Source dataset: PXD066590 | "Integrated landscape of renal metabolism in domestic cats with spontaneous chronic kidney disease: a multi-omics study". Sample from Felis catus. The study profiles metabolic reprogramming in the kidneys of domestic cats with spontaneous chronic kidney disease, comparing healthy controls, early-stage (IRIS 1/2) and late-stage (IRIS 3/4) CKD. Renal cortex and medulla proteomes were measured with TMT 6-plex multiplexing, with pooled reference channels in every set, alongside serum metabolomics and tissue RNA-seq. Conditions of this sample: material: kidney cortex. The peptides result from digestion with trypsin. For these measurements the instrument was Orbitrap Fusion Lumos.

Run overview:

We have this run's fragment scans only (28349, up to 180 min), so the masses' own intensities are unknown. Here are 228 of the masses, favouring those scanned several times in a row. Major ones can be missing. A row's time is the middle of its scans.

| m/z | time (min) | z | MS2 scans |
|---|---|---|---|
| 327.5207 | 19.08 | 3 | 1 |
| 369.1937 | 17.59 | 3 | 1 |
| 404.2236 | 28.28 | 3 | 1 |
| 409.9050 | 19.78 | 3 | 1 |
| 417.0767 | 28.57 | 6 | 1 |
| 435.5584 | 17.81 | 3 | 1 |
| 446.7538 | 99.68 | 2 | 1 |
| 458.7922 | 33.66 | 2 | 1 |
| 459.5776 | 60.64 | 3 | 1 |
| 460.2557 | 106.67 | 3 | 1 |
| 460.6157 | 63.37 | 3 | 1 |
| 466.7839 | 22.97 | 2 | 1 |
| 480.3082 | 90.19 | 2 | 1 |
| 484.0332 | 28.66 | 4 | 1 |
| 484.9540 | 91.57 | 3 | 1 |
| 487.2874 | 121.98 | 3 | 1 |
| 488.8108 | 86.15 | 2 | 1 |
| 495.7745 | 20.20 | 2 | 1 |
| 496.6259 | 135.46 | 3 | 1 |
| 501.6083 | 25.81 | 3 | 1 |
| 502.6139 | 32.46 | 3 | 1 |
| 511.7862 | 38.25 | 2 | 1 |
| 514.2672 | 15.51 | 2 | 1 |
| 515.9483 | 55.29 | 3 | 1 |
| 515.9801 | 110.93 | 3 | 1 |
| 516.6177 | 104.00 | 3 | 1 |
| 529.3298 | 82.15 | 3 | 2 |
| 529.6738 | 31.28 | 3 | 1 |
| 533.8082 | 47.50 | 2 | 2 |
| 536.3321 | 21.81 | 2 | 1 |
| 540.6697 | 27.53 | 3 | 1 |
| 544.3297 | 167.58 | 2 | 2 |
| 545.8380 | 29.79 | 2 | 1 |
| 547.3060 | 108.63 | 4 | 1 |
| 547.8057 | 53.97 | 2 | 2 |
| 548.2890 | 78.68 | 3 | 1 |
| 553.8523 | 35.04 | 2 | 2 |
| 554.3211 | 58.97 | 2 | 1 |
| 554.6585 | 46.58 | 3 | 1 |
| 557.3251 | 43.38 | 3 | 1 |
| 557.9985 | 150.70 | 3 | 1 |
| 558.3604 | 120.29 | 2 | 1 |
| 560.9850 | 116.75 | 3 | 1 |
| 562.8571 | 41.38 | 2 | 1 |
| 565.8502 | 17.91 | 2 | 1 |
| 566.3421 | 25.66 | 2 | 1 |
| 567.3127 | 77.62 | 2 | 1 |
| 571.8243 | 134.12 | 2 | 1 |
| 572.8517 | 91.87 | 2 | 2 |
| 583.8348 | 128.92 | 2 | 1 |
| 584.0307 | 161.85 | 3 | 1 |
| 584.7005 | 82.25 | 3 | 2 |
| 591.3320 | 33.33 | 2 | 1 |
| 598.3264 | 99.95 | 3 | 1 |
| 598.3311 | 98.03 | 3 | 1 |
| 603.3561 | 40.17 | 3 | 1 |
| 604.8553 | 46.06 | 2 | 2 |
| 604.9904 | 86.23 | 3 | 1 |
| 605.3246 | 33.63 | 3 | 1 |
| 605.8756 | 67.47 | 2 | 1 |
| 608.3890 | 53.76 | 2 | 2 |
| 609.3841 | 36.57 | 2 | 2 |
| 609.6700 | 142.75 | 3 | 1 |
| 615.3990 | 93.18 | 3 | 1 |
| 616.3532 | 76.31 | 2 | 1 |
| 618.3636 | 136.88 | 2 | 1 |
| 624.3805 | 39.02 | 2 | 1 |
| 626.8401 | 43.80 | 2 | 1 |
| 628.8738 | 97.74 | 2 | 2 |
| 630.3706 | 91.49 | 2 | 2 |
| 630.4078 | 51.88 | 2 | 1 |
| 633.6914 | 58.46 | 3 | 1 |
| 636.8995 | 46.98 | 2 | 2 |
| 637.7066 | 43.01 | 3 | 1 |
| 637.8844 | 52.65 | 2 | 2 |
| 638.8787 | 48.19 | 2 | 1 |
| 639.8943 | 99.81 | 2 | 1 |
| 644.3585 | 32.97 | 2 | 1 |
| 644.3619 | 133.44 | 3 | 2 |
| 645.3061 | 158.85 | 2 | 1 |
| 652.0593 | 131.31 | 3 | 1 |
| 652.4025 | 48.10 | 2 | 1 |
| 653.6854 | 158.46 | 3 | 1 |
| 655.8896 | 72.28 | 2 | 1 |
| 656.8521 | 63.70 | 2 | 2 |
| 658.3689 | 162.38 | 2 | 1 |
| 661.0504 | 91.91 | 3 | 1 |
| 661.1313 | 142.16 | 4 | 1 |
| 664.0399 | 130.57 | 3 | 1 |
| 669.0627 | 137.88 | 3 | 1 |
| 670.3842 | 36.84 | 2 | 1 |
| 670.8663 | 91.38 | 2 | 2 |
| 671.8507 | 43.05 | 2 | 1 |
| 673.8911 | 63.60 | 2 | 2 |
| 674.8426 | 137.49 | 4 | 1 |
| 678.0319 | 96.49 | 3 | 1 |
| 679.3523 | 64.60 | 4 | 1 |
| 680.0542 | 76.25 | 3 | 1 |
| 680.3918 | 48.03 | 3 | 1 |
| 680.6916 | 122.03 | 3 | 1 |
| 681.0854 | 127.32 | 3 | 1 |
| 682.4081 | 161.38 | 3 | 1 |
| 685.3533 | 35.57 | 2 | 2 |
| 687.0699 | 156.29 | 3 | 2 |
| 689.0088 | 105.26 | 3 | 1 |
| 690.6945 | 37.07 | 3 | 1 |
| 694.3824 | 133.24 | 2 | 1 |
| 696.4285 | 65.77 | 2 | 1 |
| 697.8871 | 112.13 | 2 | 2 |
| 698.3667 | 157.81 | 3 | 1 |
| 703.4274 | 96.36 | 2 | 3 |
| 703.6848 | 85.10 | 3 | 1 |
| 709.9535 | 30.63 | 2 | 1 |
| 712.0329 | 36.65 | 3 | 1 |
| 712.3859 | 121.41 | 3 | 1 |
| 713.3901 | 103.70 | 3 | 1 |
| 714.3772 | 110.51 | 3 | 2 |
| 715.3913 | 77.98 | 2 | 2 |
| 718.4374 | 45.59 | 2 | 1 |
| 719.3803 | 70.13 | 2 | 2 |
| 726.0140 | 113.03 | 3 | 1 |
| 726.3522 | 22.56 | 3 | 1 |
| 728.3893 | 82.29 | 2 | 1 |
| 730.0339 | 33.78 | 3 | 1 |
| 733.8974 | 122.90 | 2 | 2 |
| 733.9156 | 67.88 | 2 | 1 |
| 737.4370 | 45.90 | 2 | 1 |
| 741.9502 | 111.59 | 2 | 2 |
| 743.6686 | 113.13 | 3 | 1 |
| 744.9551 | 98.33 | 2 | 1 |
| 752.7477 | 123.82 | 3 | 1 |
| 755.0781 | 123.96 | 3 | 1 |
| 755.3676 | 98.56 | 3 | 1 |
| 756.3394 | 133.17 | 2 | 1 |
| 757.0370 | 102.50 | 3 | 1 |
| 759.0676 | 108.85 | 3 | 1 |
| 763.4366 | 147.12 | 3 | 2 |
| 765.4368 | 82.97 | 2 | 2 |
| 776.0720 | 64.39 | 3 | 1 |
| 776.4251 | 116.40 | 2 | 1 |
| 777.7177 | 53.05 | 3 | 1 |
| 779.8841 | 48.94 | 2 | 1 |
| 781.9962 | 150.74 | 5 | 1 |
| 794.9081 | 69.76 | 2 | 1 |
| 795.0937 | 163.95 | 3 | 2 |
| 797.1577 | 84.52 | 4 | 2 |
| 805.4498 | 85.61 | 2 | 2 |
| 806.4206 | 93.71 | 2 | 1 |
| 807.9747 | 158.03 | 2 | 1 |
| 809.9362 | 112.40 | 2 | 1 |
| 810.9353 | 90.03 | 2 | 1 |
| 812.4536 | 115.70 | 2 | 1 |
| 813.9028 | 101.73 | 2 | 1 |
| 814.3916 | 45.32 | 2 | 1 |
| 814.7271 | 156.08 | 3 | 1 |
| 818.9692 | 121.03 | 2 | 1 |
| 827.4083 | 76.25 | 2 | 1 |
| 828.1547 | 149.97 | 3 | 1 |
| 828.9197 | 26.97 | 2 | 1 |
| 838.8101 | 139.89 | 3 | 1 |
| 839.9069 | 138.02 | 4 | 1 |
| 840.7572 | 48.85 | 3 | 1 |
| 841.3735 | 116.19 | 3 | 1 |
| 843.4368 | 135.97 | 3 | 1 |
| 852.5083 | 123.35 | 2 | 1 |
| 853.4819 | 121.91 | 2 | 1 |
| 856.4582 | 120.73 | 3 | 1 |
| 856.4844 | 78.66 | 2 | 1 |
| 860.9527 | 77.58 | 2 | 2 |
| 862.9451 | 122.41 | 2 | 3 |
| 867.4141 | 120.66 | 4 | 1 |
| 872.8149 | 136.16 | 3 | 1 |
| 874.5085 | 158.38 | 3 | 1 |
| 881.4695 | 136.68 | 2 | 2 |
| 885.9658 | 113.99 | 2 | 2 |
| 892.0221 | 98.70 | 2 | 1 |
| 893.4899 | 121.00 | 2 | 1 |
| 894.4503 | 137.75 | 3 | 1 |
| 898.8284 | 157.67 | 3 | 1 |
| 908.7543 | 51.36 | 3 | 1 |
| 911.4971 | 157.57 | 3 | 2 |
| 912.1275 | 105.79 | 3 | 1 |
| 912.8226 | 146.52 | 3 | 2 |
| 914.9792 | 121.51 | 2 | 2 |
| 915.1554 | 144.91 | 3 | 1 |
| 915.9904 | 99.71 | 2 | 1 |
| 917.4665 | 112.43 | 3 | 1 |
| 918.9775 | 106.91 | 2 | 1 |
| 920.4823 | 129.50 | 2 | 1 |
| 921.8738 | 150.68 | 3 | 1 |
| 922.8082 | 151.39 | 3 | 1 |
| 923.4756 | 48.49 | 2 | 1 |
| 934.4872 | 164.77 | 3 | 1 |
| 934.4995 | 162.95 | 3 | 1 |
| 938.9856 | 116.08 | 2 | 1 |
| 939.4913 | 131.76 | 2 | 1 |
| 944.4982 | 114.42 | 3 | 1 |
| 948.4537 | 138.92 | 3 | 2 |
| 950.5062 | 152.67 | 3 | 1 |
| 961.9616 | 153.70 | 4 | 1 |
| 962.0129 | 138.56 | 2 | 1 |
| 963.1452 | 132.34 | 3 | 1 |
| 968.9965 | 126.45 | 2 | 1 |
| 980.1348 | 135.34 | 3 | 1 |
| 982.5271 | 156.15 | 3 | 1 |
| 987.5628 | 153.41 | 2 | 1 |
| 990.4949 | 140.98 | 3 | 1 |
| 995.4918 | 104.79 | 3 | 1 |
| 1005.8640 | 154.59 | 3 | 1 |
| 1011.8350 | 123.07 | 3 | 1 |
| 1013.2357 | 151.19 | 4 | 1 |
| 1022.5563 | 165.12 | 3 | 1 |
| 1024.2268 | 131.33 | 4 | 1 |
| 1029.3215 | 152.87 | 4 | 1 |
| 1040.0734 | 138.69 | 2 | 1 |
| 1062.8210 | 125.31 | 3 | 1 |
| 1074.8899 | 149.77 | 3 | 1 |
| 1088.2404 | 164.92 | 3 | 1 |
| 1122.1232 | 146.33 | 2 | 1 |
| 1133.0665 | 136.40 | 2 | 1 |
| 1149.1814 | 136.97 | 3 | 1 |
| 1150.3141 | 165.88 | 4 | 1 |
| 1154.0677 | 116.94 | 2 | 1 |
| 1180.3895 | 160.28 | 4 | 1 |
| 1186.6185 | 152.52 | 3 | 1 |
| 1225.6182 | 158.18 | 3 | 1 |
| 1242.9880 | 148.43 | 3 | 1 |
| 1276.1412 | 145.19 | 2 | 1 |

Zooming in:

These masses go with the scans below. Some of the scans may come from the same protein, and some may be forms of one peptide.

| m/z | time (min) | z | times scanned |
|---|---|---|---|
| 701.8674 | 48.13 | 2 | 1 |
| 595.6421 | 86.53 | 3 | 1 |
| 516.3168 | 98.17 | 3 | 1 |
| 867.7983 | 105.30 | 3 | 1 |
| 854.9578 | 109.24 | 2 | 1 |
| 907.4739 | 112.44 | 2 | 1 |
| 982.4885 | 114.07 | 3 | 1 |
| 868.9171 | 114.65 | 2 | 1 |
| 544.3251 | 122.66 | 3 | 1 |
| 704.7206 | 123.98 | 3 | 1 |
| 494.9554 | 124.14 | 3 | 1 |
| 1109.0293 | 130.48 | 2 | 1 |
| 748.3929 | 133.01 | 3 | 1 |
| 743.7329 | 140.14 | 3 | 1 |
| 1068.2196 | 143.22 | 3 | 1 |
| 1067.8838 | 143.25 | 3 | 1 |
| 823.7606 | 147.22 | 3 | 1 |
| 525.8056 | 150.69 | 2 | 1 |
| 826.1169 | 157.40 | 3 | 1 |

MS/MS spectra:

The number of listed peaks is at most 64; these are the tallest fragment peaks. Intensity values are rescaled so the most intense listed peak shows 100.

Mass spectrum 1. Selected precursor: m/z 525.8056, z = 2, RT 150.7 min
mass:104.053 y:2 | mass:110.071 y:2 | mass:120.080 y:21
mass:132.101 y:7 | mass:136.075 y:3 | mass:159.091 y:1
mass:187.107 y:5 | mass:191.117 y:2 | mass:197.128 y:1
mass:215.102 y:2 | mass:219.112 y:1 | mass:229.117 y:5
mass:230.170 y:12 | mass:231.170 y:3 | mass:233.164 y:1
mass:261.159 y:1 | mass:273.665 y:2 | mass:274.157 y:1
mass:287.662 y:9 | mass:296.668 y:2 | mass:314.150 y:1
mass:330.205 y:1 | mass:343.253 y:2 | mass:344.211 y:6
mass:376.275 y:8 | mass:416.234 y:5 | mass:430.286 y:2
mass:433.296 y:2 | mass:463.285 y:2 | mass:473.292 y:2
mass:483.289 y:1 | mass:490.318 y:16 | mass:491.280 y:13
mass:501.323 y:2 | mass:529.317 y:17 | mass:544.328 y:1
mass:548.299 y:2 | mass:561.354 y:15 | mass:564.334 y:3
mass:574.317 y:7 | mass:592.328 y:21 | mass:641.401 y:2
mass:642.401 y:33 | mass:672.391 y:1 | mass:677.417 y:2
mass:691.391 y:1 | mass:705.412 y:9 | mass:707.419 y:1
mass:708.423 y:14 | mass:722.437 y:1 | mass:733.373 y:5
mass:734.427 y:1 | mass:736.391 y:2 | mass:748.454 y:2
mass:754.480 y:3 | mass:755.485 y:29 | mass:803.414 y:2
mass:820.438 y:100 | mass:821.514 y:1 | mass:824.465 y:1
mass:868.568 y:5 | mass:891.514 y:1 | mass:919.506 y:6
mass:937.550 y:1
Assignment: (tmt)-NFTLDVI (very high)
Marked peaks:
132.101,y1
231.170,y2
344.211,b1
491.280,b2
592.328,b3
705.412,b4
820.438,b5
919.506,b6
574.317,b3-18
803.414,b5-17
463.285,a2
564.334,a3
677.417,a4
891.514,a6
187.107,int. DV-28
215.102,int. DV
229.117,int. LD
120.080,imm F
230.170,intact tag
Further peaks fit a co-eluting peptide: (tmt)-DALLLIFANK(tmt), charge 3, m/z 526.00; its peaks: y1 376.275, b2 416.234, y2 490.318, b3 529.317, y3 561.354, b4 642.401, y4 708.423, b5 755.485, b6 868.568

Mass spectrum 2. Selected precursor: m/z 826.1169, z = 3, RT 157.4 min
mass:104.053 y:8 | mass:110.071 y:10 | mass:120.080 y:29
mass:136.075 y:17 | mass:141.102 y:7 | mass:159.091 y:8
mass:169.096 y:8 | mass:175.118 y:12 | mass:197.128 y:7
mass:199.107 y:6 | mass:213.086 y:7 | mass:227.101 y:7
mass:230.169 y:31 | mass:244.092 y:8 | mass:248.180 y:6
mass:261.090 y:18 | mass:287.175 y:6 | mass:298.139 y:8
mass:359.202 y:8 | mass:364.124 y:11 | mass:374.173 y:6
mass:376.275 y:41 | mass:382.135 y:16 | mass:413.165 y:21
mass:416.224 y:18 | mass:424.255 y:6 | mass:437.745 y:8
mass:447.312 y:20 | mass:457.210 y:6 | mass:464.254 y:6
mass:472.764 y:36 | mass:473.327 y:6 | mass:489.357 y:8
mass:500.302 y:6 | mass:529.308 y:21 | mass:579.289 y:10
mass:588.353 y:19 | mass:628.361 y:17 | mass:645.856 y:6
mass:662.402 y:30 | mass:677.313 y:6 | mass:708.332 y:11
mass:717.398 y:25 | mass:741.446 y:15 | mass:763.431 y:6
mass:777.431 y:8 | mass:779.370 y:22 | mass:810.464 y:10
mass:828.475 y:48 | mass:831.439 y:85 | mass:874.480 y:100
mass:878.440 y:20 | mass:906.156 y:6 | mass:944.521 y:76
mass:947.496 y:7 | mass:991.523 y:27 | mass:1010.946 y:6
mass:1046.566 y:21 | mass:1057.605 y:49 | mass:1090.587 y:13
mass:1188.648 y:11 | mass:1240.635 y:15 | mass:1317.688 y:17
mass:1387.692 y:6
Assignment: (tmt)-GTSLENLIMEITAPDSQAK(tmt) (very high)
Marked peaks:
376.275,y1
447.312,y2
662.402,y4
777.431,y5
874.480,y6
437.745,y6^2
1046.566,y8
588.353,b4
717.398,b5
831.439,b6
944.521,b7
1057.605,b8
1188.648,b9
1317.688,b10
464.254,y7-18^2
141.102,int. AP-28
169.096,int. AP
213.086,int. PD
244.092,int. EN
261.090,int. ME
374.173,int. IME
104.053,imm M
230.169,intact tag

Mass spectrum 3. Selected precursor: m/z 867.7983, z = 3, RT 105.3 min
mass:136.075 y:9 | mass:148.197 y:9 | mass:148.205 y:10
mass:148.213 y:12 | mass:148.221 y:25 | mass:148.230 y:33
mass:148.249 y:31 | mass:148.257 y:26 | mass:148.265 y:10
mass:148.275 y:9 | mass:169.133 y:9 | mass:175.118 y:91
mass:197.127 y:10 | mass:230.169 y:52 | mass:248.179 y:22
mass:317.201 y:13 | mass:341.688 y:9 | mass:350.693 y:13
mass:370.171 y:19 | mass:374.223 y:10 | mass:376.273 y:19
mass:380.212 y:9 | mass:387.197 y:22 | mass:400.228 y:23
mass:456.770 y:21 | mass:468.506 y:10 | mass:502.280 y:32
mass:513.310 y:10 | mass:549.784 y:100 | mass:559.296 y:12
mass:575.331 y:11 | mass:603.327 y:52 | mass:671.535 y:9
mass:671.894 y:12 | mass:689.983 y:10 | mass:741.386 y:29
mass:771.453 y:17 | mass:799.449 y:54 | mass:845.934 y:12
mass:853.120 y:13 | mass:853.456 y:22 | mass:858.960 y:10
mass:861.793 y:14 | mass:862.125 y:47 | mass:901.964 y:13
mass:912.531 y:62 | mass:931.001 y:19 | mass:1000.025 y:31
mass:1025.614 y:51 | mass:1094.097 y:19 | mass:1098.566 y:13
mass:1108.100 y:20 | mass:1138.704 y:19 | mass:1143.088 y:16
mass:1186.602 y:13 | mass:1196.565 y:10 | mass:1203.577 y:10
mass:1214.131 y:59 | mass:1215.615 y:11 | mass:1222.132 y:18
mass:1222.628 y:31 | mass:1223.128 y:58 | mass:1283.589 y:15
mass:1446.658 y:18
Assignment: (tmt)-SGQTPVLIIYSDSNRPSGIPDR (very high)
Marked peaks:
175.118,y1
387.197,y3
741.386,y7
1098.566,y10
549.784,y10^2
901.964,y16^2
1000.025,y18^2
1143.088,y21^2
317.201,b1
374.223,b2
502.280,b3
603.327,b4
799.449,b6
912.531,b7
1025.614,b8
1138.704,b9
931.001,b15^2
1108.100,b19^2
1214.131,b21^2
370.171,y3-17
1196.565,y11-17
1283.589,y12-17
1446.658,y13-17
575.331,a4
771.453,a6
861.793,precursor-18^3
862.125,precursor-17^3
169.133,int. PV-28
197.127,int. PV
136.075,imm Y
230.169,intact tag

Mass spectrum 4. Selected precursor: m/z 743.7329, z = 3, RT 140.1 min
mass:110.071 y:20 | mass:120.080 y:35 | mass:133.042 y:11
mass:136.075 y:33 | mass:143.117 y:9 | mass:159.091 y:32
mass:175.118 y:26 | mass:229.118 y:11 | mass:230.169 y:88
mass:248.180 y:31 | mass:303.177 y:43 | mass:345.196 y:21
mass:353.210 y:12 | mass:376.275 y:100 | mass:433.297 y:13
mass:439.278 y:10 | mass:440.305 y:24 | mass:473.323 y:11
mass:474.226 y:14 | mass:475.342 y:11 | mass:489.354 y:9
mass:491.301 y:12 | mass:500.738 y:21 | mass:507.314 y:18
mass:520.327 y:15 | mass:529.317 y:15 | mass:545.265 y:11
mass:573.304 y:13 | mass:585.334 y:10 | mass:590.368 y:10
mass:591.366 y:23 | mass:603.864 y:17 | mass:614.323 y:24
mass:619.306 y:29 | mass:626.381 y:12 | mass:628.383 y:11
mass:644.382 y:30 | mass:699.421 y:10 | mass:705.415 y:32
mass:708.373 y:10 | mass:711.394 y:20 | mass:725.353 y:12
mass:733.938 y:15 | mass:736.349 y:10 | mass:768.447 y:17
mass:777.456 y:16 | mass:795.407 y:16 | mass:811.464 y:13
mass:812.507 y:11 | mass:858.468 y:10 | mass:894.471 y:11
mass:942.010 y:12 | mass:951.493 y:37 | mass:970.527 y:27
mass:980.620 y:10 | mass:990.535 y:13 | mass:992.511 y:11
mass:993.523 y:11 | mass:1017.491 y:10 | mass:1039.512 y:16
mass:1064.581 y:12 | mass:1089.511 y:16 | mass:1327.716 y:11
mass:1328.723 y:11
Assignment: (tmt)-SDIYSVGITAC(cam)ELASGK(tmt) (very high)
Marked peaks:
376.275,y1
433.297,y2
520.327,y3
591.366,y4
993.523,y7
708.373,b4
795.407,b5
894.471,b6
951.493,b7
1064.581,b8
133.042,imm C(cam)
136.075,imm Y
230.169,intact tag

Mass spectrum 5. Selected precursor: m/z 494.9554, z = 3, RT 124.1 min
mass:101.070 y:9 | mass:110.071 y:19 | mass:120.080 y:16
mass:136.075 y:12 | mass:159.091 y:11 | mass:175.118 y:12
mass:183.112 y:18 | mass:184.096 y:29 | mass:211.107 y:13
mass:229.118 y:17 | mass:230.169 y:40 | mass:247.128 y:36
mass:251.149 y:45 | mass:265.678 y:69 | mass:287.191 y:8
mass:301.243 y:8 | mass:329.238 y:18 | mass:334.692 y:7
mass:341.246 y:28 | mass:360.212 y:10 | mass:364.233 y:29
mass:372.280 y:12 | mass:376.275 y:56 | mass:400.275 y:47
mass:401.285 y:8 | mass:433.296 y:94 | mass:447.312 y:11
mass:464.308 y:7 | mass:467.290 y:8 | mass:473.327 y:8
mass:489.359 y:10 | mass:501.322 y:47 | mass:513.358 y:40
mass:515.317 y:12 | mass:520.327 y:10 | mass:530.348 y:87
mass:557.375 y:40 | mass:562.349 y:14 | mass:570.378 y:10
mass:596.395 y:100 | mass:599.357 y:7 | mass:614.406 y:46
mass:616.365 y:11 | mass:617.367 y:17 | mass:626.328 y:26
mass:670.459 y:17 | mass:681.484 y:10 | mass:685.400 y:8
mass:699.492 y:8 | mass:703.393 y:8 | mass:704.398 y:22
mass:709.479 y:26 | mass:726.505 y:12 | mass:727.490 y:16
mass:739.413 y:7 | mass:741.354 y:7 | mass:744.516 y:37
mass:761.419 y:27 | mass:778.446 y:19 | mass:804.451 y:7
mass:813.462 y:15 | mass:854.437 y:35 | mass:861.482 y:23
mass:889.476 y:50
Assignment: LHLFDIDVPGK(tmt) (very high)
Marked peaks:
376.275,y1
433.296,y2
530.348,y3
265.678,y3^2
251.149,b2
364.233,b3
626.328,b5
739.413,b6
854.437,b7
110.071,imm H
120.080,imm F
230.169,intact tag

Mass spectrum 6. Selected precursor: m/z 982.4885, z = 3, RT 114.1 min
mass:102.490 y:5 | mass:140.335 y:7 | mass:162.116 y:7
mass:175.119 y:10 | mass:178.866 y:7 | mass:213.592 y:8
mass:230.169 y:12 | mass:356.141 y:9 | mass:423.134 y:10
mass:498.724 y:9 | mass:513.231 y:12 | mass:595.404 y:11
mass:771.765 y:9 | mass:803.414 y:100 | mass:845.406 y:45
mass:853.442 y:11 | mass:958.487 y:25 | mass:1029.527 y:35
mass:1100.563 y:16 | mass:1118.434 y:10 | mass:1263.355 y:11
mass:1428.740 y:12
Assignment: (tmt)-EVEEELAASGGQSPTGEQIPQFQQR via the M+1 peak (high)
Marked peaks:
175.119,y1
803.414,y6
845.406,b5
958.487,b6
1029.527,b7
1100.563,b8
513.231,int. PTGEQ
230.169,intact tag

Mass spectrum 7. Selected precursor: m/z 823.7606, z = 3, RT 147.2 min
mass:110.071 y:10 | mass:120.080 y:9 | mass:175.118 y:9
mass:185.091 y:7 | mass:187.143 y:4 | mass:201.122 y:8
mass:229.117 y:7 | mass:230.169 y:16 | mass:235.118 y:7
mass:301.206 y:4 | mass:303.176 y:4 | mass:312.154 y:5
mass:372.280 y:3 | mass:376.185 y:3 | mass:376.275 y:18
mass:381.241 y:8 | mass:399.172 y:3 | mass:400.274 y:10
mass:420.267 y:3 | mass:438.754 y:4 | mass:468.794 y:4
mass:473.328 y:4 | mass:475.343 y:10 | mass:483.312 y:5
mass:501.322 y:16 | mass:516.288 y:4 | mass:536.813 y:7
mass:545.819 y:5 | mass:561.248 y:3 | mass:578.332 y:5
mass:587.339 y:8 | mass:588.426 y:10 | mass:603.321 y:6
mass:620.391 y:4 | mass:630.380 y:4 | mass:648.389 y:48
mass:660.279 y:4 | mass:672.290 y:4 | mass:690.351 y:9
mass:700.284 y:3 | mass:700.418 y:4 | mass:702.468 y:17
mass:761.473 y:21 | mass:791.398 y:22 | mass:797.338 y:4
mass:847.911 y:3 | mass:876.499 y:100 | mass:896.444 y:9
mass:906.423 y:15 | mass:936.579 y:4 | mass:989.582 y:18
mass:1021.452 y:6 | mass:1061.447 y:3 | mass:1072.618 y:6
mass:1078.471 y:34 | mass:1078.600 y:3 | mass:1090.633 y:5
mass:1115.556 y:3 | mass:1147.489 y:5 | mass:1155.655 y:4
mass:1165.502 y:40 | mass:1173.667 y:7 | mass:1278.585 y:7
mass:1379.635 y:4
Assignment: (tmt)-AVTFIDLTTLSGDDTSSNVQR (very high)
Marked peaks:
175.118,y1
303.176,y2
516.288,y4
603.321,y5
690.351,y6
791.398,y7
906.423,y8
1021.452,y9
1078.471,y10
1165.502,y11
1278.585,y12
1379.635,y13
301.206,b1
400.274,b2
501.322,b3
648.389,b4
761.473,b5
876.499,b6
989.582,b7
1090.633,b8
1061.447,y10-17
1147.489,y11-18
483.312,b3-18
630.380,b4-18
1072.618,b8-18
1173.667,b9-18
372.280,a2
473.328,a3
620.391,a4
201.122,int. VT
229.117,int. ID
376.185,int. FID
120.080,imm F
230.169,intact tag

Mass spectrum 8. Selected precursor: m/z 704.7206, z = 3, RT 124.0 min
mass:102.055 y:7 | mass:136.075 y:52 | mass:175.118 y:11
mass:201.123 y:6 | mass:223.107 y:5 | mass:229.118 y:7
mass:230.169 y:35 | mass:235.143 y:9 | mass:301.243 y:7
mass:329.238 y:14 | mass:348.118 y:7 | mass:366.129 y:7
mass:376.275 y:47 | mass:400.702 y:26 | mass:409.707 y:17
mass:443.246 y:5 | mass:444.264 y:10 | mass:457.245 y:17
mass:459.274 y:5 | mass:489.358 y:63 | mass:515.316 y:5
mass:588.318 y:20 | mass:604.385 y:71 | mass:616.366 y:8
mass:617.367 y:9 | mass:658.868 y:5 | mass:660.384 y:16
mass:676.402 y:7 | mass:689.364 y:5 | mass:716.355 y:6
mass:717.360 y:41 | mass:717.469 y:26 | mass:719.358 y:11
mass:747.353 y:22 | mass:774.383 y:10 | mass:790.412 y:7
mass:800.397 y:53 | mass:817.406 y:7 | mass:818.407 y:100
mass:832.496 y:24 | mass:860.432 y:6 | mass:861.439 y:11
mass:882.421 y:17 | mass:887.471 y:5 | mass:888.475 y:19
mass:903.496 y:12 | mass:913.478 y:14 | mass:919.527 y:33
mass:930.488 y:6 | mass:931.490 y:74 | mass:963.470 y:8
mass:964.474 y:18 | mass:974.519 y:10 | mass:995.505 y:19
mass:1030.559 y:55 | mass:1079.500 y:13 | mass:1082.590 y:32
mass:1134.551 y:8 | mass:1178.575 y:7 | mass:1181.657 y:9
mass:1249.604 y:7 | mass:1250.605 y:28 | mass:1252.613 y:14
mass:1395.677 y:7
Assignment: (tmt)-AGTEETIVYSDIDLK(tmt) (very high)
Marked peaks:
376.275,y1
489.358,y2
604.385,y3
717.469,y4
832.496,y5
919.527,y6
1082.590,y7
1181.657,y8
459.274,b3
588.318,b4
717.360,b5
818.407,b6
931.490,b7
1030.559,b8
1395.677,b11
800.397,b6-18
913.478,b7-18
689.364,a5
790.412,a6
903.496,a7
201.123,int. DI-28
229.118,int. DI
348.118,int. YSD-18
366.129,int. YSD
443.246,int. ETIV
102.055,imm E
136.075,imm Y
230.169,intact tag

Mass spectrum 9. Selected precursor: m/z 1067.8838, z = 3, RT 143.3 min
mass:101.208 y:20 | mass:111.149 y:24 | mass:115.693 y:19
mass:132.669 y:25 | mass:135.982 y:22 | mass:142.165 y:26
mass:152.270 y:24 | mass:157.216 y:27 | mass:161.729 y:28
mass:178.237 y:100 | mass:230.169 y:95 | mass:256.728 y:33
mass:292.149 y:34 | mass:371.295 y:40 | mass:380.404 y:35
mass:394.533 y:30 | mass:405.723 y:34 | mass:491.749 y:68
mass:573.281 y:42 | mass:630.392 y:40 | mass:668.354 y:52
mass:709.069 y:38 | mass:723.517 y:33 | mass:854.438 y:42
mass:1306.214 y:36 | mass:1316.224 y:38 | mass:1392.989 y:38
Assignment: (tmt)-HTEAWQYLGTTQAENEQELLAISALR (low)
Marked peaks:
630.392,y6
668.354,b4
854.438,b5
491.749,b6^2
573.281,b7^2
230.169,intact tag

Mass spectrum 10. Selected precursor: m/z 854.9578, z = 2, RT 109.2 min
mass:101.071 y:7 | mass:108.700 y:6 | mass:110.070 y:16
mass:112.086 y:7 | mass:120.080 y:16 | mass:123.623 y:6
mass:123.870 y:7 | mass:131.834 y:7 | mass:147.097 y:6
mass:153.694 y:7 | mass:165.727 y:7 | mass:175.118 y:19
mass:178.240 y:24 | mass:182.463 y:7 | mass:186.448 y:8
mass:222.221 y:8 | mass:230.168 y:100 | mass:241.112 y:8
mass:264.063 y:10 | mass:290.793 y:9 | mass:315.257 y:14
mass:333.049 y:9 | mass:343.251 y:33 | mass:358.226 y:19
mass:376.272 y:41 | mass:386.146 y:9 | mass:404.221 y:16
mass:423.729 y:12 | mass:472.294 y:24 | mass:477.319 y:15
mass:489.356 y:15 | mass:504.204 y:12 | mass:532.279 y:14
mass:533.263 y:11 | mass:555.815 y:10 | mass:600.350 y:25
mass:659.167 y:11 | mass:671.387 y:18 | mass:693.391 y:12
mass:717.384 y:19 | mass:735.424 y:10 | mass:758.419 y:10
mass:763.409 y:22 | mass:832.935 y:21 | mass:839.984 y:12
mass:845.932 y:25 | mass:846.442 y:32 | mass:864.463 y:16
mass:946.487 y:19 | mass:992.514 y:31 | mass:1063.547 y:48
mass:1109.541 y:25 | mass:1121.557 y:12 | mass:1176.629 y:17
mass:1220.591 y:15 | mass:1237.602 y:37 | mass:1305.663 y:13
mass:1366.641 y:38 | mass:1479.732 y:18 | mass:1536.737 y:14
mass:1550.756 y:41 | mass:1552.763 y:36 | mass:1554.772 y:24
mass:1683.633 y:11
Assignment: (tmt)-LEQYTQAIETAGR (very high)
Marked peaks:
175.118,y1
404.221,y4
533.263,y5
717.384,y7
946.487,y9
1109.541,y10
1237.602,y11
1366.641,y12
343.251,b1
472.294,b2
600.350,b3
763.409,b4
864.463,b5
992.514,b6
1063.547,b7
1176.629,b8
1305.663,b9
1220.591,y11-17
315.257,a1
845.932,precursor-18^2
846.442,precursor-17^2
101.071,imm Q
112.086,imm R-17
230.168,intact tag

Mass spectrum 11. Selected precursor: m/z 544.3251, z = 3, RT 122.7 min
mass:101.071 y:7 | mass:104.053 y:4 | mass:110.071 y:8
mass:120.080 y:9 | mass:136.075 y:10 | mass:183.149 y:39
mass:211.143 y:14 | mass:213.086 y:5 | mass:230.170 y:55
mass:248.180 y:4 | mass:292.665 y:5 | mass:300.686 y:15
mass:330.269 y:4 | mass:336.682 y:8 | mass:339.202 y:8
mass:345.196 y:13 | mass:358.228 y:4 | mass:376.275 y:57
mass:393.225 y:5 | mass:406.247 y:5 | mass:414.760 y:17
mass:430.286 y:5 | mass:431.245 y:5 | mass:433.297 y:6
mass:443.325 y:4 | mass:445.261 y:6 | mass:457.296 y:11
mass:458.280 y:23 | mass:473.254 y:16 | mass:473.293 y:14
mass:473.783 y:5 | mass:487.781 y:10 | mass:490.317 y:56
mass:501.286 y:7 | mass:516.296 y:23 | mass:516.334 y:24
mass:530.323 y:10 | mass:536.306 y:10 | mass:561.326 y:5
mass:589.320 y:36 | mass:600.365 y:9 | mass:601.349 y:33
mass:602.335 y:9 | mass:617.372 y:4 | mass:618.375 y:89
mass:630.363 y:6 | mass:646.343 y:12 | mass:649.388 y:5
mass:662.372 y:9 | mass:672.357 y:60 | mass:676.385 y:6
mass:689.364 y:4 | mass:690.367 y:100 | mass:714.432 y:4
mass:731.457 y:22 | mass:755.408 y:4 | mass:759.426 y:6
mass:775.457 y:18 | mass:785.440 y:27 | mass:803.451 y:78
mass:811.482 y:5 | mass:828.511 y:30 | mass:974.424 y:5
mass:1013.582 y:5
Assignment: not identified

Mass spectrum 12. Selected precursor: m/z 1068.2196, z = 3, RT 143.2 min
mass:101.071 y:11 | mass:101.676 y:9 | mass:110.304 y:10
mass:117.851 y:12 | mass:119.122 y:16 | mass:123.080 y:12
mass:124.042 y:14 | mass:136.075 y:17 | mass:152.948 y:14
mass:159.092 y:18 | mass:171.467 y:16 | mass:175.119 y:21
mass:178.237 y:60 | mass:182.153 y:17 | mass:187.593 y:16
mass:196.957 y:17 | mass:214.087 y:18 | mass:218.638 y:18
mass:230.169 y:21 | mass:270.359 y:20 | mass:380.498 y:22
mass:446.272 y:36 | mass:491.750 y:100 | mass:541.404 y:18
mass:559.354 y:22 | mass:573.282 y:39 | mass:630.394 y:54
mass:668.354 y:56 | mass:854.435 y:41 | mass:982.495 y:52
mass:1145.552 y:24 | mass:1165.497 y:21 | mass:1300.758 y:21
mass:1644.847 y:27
Assignment: (tmt)-HTEAWQYLGTTQAENEQELLAISALR via the M+1 peak (high)
Marked peaks:
175.119,y1
446.272,y4
559.354,y5
630.394,y6
668.354,b4
854.435,b5
982.495,b6
491.750,b6^2
1145.552,b7
573.282,b7^2
101.071,imm Q
136.075,imm Y
159.092,imm W
230.169,intact tag

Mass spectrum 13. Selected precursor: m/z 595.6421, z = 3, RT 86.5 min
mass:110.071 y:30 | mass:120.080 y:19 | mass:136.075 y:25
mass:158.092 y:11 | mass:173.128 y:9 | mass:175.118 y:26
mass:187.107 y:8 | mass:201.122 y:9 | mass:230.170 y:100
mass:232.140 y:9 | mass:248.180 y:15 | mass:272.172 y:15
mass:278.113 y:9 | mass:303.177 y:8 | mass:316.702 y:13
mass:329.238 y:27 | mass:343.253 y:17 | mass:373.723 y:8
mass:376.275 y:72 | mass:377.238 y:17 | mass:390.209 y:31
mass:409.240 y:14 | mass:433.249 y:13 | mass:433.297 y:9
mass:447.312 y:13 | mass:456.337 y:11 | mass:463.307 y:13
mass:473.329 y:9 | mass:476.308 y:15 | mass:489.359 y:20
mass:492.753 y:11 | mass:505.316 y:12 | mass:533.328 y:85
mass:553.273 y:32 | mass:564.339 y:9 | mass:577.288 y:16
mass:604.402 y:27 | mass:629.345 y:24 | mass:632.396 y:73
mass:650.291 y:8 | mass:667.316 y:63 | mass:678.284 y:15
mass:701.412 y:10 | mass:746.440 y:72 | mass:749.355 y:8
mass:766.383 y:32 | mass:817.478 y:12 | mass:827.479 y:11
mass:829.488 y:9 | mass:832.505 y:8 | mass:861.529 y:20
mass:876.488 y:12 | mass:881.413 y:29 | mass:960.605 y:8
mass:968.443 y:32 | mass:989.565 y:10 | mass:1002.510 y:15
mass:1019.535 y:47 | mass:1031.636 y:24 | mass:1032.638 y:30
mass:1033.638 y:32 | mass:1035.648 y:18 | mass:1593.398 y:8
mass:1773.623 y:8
Assignment: (tmt)-FVGVNASDVNYSAGR (very high)
Marked peaks:
175.118,y1
232.140,y2
303.177,y3
390.209,y4
553.273,y5
667.316,y6
766.383,y7
881.413,y8
968.443,y9
377.238,b1
476.308,b2
533.328,b3
632.396,b4
746.440,b5
817.478,b6
1019.535,b8
158.092,y1-17
650.291,y6-17
749.355,y7-17
1002.510,b8-17
604.402,a4
278.113,int. NY
120.080,imm F
136.075,imm Y
230.170,intact tag

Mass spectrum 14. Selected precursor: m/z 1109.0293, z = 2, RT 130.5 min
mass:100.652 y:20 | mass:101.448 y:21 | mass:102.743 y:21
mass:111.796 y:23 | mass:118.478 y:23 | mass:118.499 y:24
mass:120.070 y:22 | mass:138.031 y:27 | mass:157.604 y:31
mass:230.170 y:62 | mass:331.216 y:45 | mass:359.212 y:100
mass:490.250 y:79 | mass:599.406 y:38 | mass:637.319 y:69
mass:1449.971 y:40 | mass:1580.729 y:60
Assignment: (tmt)-EMFPFEASTPTGISASC(cam)R (low)
Marked peaks:
1580.729,y15
359.212,b1
490.250,b2
637.319,b3
331.216,a1
230.170,intact tag

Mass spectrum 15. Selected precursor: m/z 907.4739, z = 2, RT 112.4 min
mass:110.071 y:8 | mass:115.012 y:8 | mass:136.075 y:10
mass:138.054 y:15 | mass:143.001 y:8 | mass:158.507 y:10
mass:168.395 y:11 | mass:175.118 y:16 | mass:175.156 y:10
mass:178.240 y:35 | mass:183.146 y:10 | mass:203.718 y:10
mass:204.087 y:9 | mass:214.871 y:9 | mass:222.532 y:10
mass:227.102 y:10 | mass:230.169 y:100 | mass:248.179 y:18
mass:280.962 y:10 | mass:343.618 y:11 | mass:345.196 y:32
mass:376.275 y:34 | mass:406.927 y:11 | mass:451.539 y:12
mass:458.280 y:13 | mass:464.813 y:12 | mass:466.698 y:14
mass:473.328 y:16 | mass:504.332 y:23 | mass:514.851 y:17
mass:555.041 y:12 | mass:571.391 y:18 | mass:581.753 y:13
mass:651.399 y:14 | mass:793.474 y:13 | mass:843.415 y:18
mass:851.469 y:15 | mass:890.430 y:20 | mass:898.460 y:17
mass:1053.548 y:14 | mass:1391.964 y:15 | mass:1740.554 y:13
Assignment: (tmt)-DLSSEEMAAFQK(tmt) (very high)
Marked peaks:
376.275,y1
504.332,y2
651.399,y3
793.474,y5
1053.548,y7
345.196,b1
458.280,b2
890.430,b6
898.460,precursor-18^2
230.169,intact tag

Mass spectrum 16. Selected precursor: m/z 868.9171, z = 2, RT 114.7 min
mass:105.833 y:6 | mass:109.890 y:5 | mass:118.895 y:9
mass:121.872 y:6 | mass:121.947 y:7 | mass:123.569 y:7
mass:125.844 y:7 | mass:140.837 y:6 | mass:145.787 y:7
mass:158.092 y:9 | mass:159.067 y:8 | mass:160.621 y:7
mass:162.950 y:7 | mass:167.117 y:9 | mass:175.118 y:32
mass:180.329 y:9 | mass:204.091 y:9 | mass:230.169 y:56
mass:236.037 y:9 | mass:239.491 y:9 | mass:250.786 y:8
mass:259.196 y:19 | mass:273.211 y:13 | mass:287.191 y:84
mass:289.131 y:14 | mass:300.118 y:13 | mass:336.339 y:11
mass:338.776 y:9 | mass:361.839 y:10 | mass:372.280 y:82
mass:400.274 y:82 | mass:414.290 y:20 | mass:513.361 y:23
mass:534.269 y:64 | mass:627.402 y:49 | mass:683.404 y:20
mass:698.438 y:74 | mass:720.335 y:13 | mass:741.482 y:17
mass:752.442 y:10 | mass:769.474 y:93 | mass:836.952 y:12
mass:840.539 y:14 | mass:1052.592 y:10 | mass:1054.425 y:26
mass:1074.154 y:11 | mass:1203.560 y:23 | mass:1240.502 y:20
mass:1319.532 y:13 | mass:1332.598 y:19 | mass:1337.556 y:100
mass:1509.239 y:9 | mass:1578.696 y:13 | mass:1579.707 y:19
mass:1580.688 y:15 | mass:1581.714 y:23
Assignment: (tmt)-GLPWSC(cam)SADEVMR (very high)
Marked peaks:
175.118,y1
534.269,y4
720.335,y6
1054.425,y9
1240.502,y10
1337.556,y11
287.191,b1
400.274,b2
683.404,b4
1203.560,b9
1332.598,b10
158.092,y1-17
289.131,y2-17
259.196,a1
372.280,a2
230.169,intact tag

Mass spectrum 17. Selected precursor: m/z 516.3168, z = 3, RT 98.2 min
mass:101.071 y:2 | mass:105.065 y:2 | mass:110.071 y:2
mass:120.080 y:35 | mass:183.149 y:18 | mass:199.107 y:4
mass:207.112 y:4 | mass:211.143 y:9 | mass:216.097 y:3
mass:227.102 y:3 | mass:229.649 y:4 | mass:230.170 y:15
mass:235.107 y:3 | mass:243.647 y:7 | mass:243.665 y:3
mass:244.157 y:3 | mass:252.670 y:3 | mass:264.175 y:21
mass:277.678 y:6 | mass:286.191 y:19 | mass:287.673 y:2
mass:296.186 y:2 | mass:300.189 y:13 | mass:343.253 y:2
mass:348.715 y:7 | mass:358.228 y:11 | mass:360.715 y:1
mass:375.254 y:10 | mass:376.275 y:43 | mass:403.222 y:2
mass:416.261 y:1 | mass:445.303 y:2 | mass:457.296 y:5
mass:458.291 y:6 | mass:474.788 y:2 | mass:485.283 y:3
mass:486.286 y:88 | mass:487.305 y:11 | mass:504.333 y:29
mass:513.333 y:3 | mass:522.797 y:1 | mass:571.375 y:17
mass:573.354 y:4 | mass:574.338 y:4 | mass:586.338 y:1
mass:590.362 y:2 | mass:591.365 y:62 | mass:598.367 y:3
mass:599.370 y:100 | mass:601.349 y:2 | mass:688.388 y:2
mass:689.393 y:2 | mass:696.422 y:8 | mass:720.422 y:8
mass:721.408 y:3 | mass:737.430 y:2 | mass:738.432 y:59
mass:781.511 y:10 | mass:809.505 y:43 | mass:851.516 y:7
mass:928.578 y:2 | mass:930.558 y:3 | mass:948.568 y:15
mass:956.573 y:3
Assignment: (tmt)-QQIPIFSQK(tmt) (very high)
Marked peaks:
376.275,y1
504.333,y2
252.670,y2^2
591.365,y3
296.186,y3^2
738.432,y4
851.516,y5
948.568,y6
474.788,y6^2
358.228,b1
486.286,b2
599.370,b3
696.422,b4
809.505,b5
956.573,b6
487.305,y2-17
244.157,y2-17^2
573.354,y3-18
574.338,y3-17
287.673,y3-17^2
720.422,y4-18
721.408,y4-17
360.715,y4-18^2
930.558,y6-18
458.291,a2
571.375,a3
781.511,a5
928.578,a6
183.149,int. IP-28
207.112,int. FS-28
211.143,int. IP
216.097,int. SQ
235.107,int. FS
101.071,imm Q
120.080,imm F
230.170,intact tag

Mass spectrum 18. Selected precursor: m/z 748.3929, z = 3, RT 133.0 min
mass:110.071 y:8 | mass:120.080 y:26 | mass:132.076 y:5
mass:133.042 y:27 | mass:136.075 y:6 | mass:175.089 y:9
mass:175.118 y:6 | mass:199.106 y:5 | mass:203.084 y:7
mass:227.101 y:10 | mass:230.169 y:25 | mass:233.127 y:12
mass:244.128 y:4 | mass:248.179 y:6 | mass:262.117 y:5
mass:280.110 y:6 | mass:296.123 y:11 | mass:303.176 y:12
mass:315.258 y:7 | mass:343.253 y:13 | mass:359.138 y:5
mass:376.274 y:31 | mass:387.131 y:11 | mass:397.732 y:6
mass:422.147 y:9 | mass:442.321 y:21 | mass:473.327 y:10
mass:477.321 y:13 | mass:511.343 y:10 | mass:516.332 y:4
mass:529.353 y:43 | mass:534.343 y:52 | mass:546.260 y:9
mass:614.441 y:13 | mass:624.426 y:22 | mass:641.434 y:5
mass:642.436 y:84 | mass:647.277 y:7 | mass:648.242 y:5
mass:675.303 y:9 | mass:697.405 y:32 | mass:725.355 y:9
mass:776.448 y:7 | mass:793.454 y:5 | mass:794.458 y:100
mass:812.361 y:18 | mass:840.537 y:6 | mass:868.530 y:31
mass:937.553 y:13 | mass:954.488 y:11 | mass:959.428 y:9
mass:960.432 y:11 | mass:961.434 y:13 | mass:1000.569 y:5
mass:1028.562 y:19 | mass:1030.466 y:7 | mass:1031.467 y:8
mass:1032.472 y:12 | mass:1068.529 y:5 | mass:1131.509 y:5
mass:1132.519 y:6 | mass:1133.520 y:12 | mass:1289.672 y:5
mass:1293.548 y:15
Assignment: (tmt)-IVSLPEC(cam)FNC(cam)PYGTK(tmt) (very high)
Marked peaks:
376.274,y1
477.321,y2
534.343,y3
697.405,y4
794.458,y5
397.732,y5^2
954.488,y6
1068.529,y7
343.253,b1
442.321,b2
529.353,b3
642.436,b4
868.530,b6
1028.562,b7
1289.672,b9
516.332,y3-18
776.448,y5-18
511.343,b3-18
624.426,b4-18
315.258,a1
614.441,a4
840.537,a6
1000.569,a7
199.106,int. PE-28
227.101,int. PE
262.117,int. FN
387.131,int. PEC(cam)
422.147,int. C(cam)FN
648.242,int. PEC(cam)FN
120.080,imm F
133.042,imm C(cam)
136.075,imm Y
230.169,intact tag

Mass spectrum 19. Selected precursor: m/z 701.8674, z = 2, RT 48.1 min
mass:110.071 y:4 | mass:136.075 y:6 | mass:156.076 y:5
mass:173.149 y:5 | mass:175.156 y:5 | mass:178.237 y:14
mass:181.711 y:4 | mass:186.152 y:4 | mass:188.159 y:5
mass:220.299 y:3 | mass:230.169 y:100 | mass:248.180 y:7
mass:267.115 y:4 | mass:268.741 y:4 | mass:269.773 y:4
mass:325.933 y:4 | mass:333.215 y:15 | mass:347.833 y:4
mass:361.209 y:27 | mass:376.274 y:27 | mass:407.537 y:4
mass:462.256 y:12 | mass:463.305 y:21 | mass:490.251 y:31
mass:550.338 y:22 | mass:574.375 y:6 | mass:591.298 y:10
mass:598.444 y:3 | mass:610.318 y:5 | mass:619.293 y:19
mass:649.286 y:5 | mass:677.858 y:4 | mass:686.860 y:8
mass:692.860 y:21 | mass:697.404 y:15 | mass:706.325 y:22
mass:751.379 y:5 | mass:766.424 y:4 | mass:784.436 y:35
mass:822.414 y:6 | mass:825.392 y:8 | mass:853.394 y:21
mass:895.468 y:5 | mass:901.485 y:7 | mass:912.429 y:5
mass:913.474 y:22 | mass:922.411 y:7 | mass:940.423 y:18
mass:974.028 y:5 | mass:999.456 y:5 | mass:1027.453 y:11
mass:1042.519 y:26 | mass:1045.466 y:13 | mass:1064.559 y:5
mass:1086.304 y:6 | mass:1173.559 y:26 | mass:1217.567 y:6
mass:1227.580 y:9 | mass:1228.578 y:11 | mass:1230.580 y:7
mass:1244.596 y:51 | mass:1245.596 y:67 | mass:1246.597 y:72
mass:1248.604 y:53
Assignment: (tmt)-MEESFSSK(tmt) (very high)
Marked peaks:
376.274,y1
463.305,y2
550.338,y3
697.404,y4
784.436,y5
913.474,y6
1042.519,y7
361.209,b1
490.251,b2
619.293,b3
706.325,b4
853.394,b5
940.423,b6
1027.453,b7
766.424,y5-18
895.468,y6-18
922.411,b6-18
333.215,a1
462.256,a2
591.298,a3
825.392,a5
912.429,a6
999.456,a7
692.860,precursor-18^2
230.169,intact tag

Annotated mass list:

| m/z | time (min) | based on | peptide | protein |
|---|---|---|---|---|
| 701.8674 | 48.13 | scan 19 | (tmt)-MEESFSSK(tmt) | TMPO |
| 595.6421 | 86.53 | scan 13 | (tmt)-FVGVNASDVNYSAGR | ZADH2 |
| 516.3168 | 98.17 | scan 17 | (tmt)-QQIPIFSQK(tmt) | NIT2 |
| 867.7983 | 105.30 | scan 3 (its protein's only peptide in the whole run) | (tmt)-SGQTPVLIIYSDSNRPSGIPDR | Ig-like domain-containing protein (A0ABI7YVX6) (rests on one peptide) |
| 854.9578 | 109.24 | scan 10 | (tmt)-LEQYTQAIETAGR | LSP1 |
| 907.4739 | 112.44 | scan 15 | (tmt)-DLSSEEMAAFQK(tmt) | MRPL11 |
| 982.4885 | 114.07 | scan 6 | (tmt)-EVEEELAASGGQSPTGEQIPQFQQR via the M+1 peak | MACF1 |
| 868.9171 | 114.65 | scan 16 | (tmt)-GLPWSC(cam)SADEVMR | a variant or close relative of HNRNPH1 |
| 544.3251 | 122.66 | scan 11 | unknown | - |
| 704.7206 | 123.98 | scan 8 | (tmt)-AGTEETIVYSDIDLK(tmt) | NIT2 |
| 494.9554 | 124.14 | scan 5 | LHLFDIDVPGK(tmt) | NIT2 |
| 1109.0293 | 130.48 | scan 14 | (tmt)-EMFPFEASTPTGISASC(cam)R (uncertain) | TMPO, if the peptide is right |
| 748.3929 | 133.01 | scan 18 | (tmt)-IVSLPEC(cam)FNC(cam)PYGTK(tmt) | NIT2 |
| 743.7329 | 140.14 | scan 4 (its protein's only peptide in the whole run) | (tmt)-SDIYSVGITAC(cam)ELASGK(tmt) | STRADB (rests on one peptide) |
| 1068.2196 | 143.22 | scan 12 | (tmt)-HTEAWQYLGTTQAENEQELLAISALR via the M+1 peak | PEX5 |
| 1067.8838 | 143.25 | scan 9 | (tmt)-HTEAWQYLGTTQAENEQELLAISALR (uncertain) | PEX5, if the peptide is right |
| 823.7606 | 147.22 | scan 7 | (tmt)-AVTFIDLTTLSGDDTSSNVQR | DERA |
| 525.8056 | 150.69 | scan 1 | (tmt)-NFTLDVI | RO60 |
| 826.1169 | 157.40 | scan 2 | (tmt)-GTSLENLIMEITAPDSQAK(tmt) | MACF1 |

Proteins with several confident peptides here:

- Scans 2 and 6: 2 peptides of Microtubule actin crosslinking factor 1 (MACF1, A0ABI8AGN4). These scans cover residues 4414-4432 and 5713-5737 of its 7584 residues.
- Scans 5, 8, 17 and 18: 4 peptides of Omega-amidase NIT2 (NIT2, A0ABI7X8I0). These scans cover residues 36-50, 111-121, 233-247 and 254-262 of its 274 residues.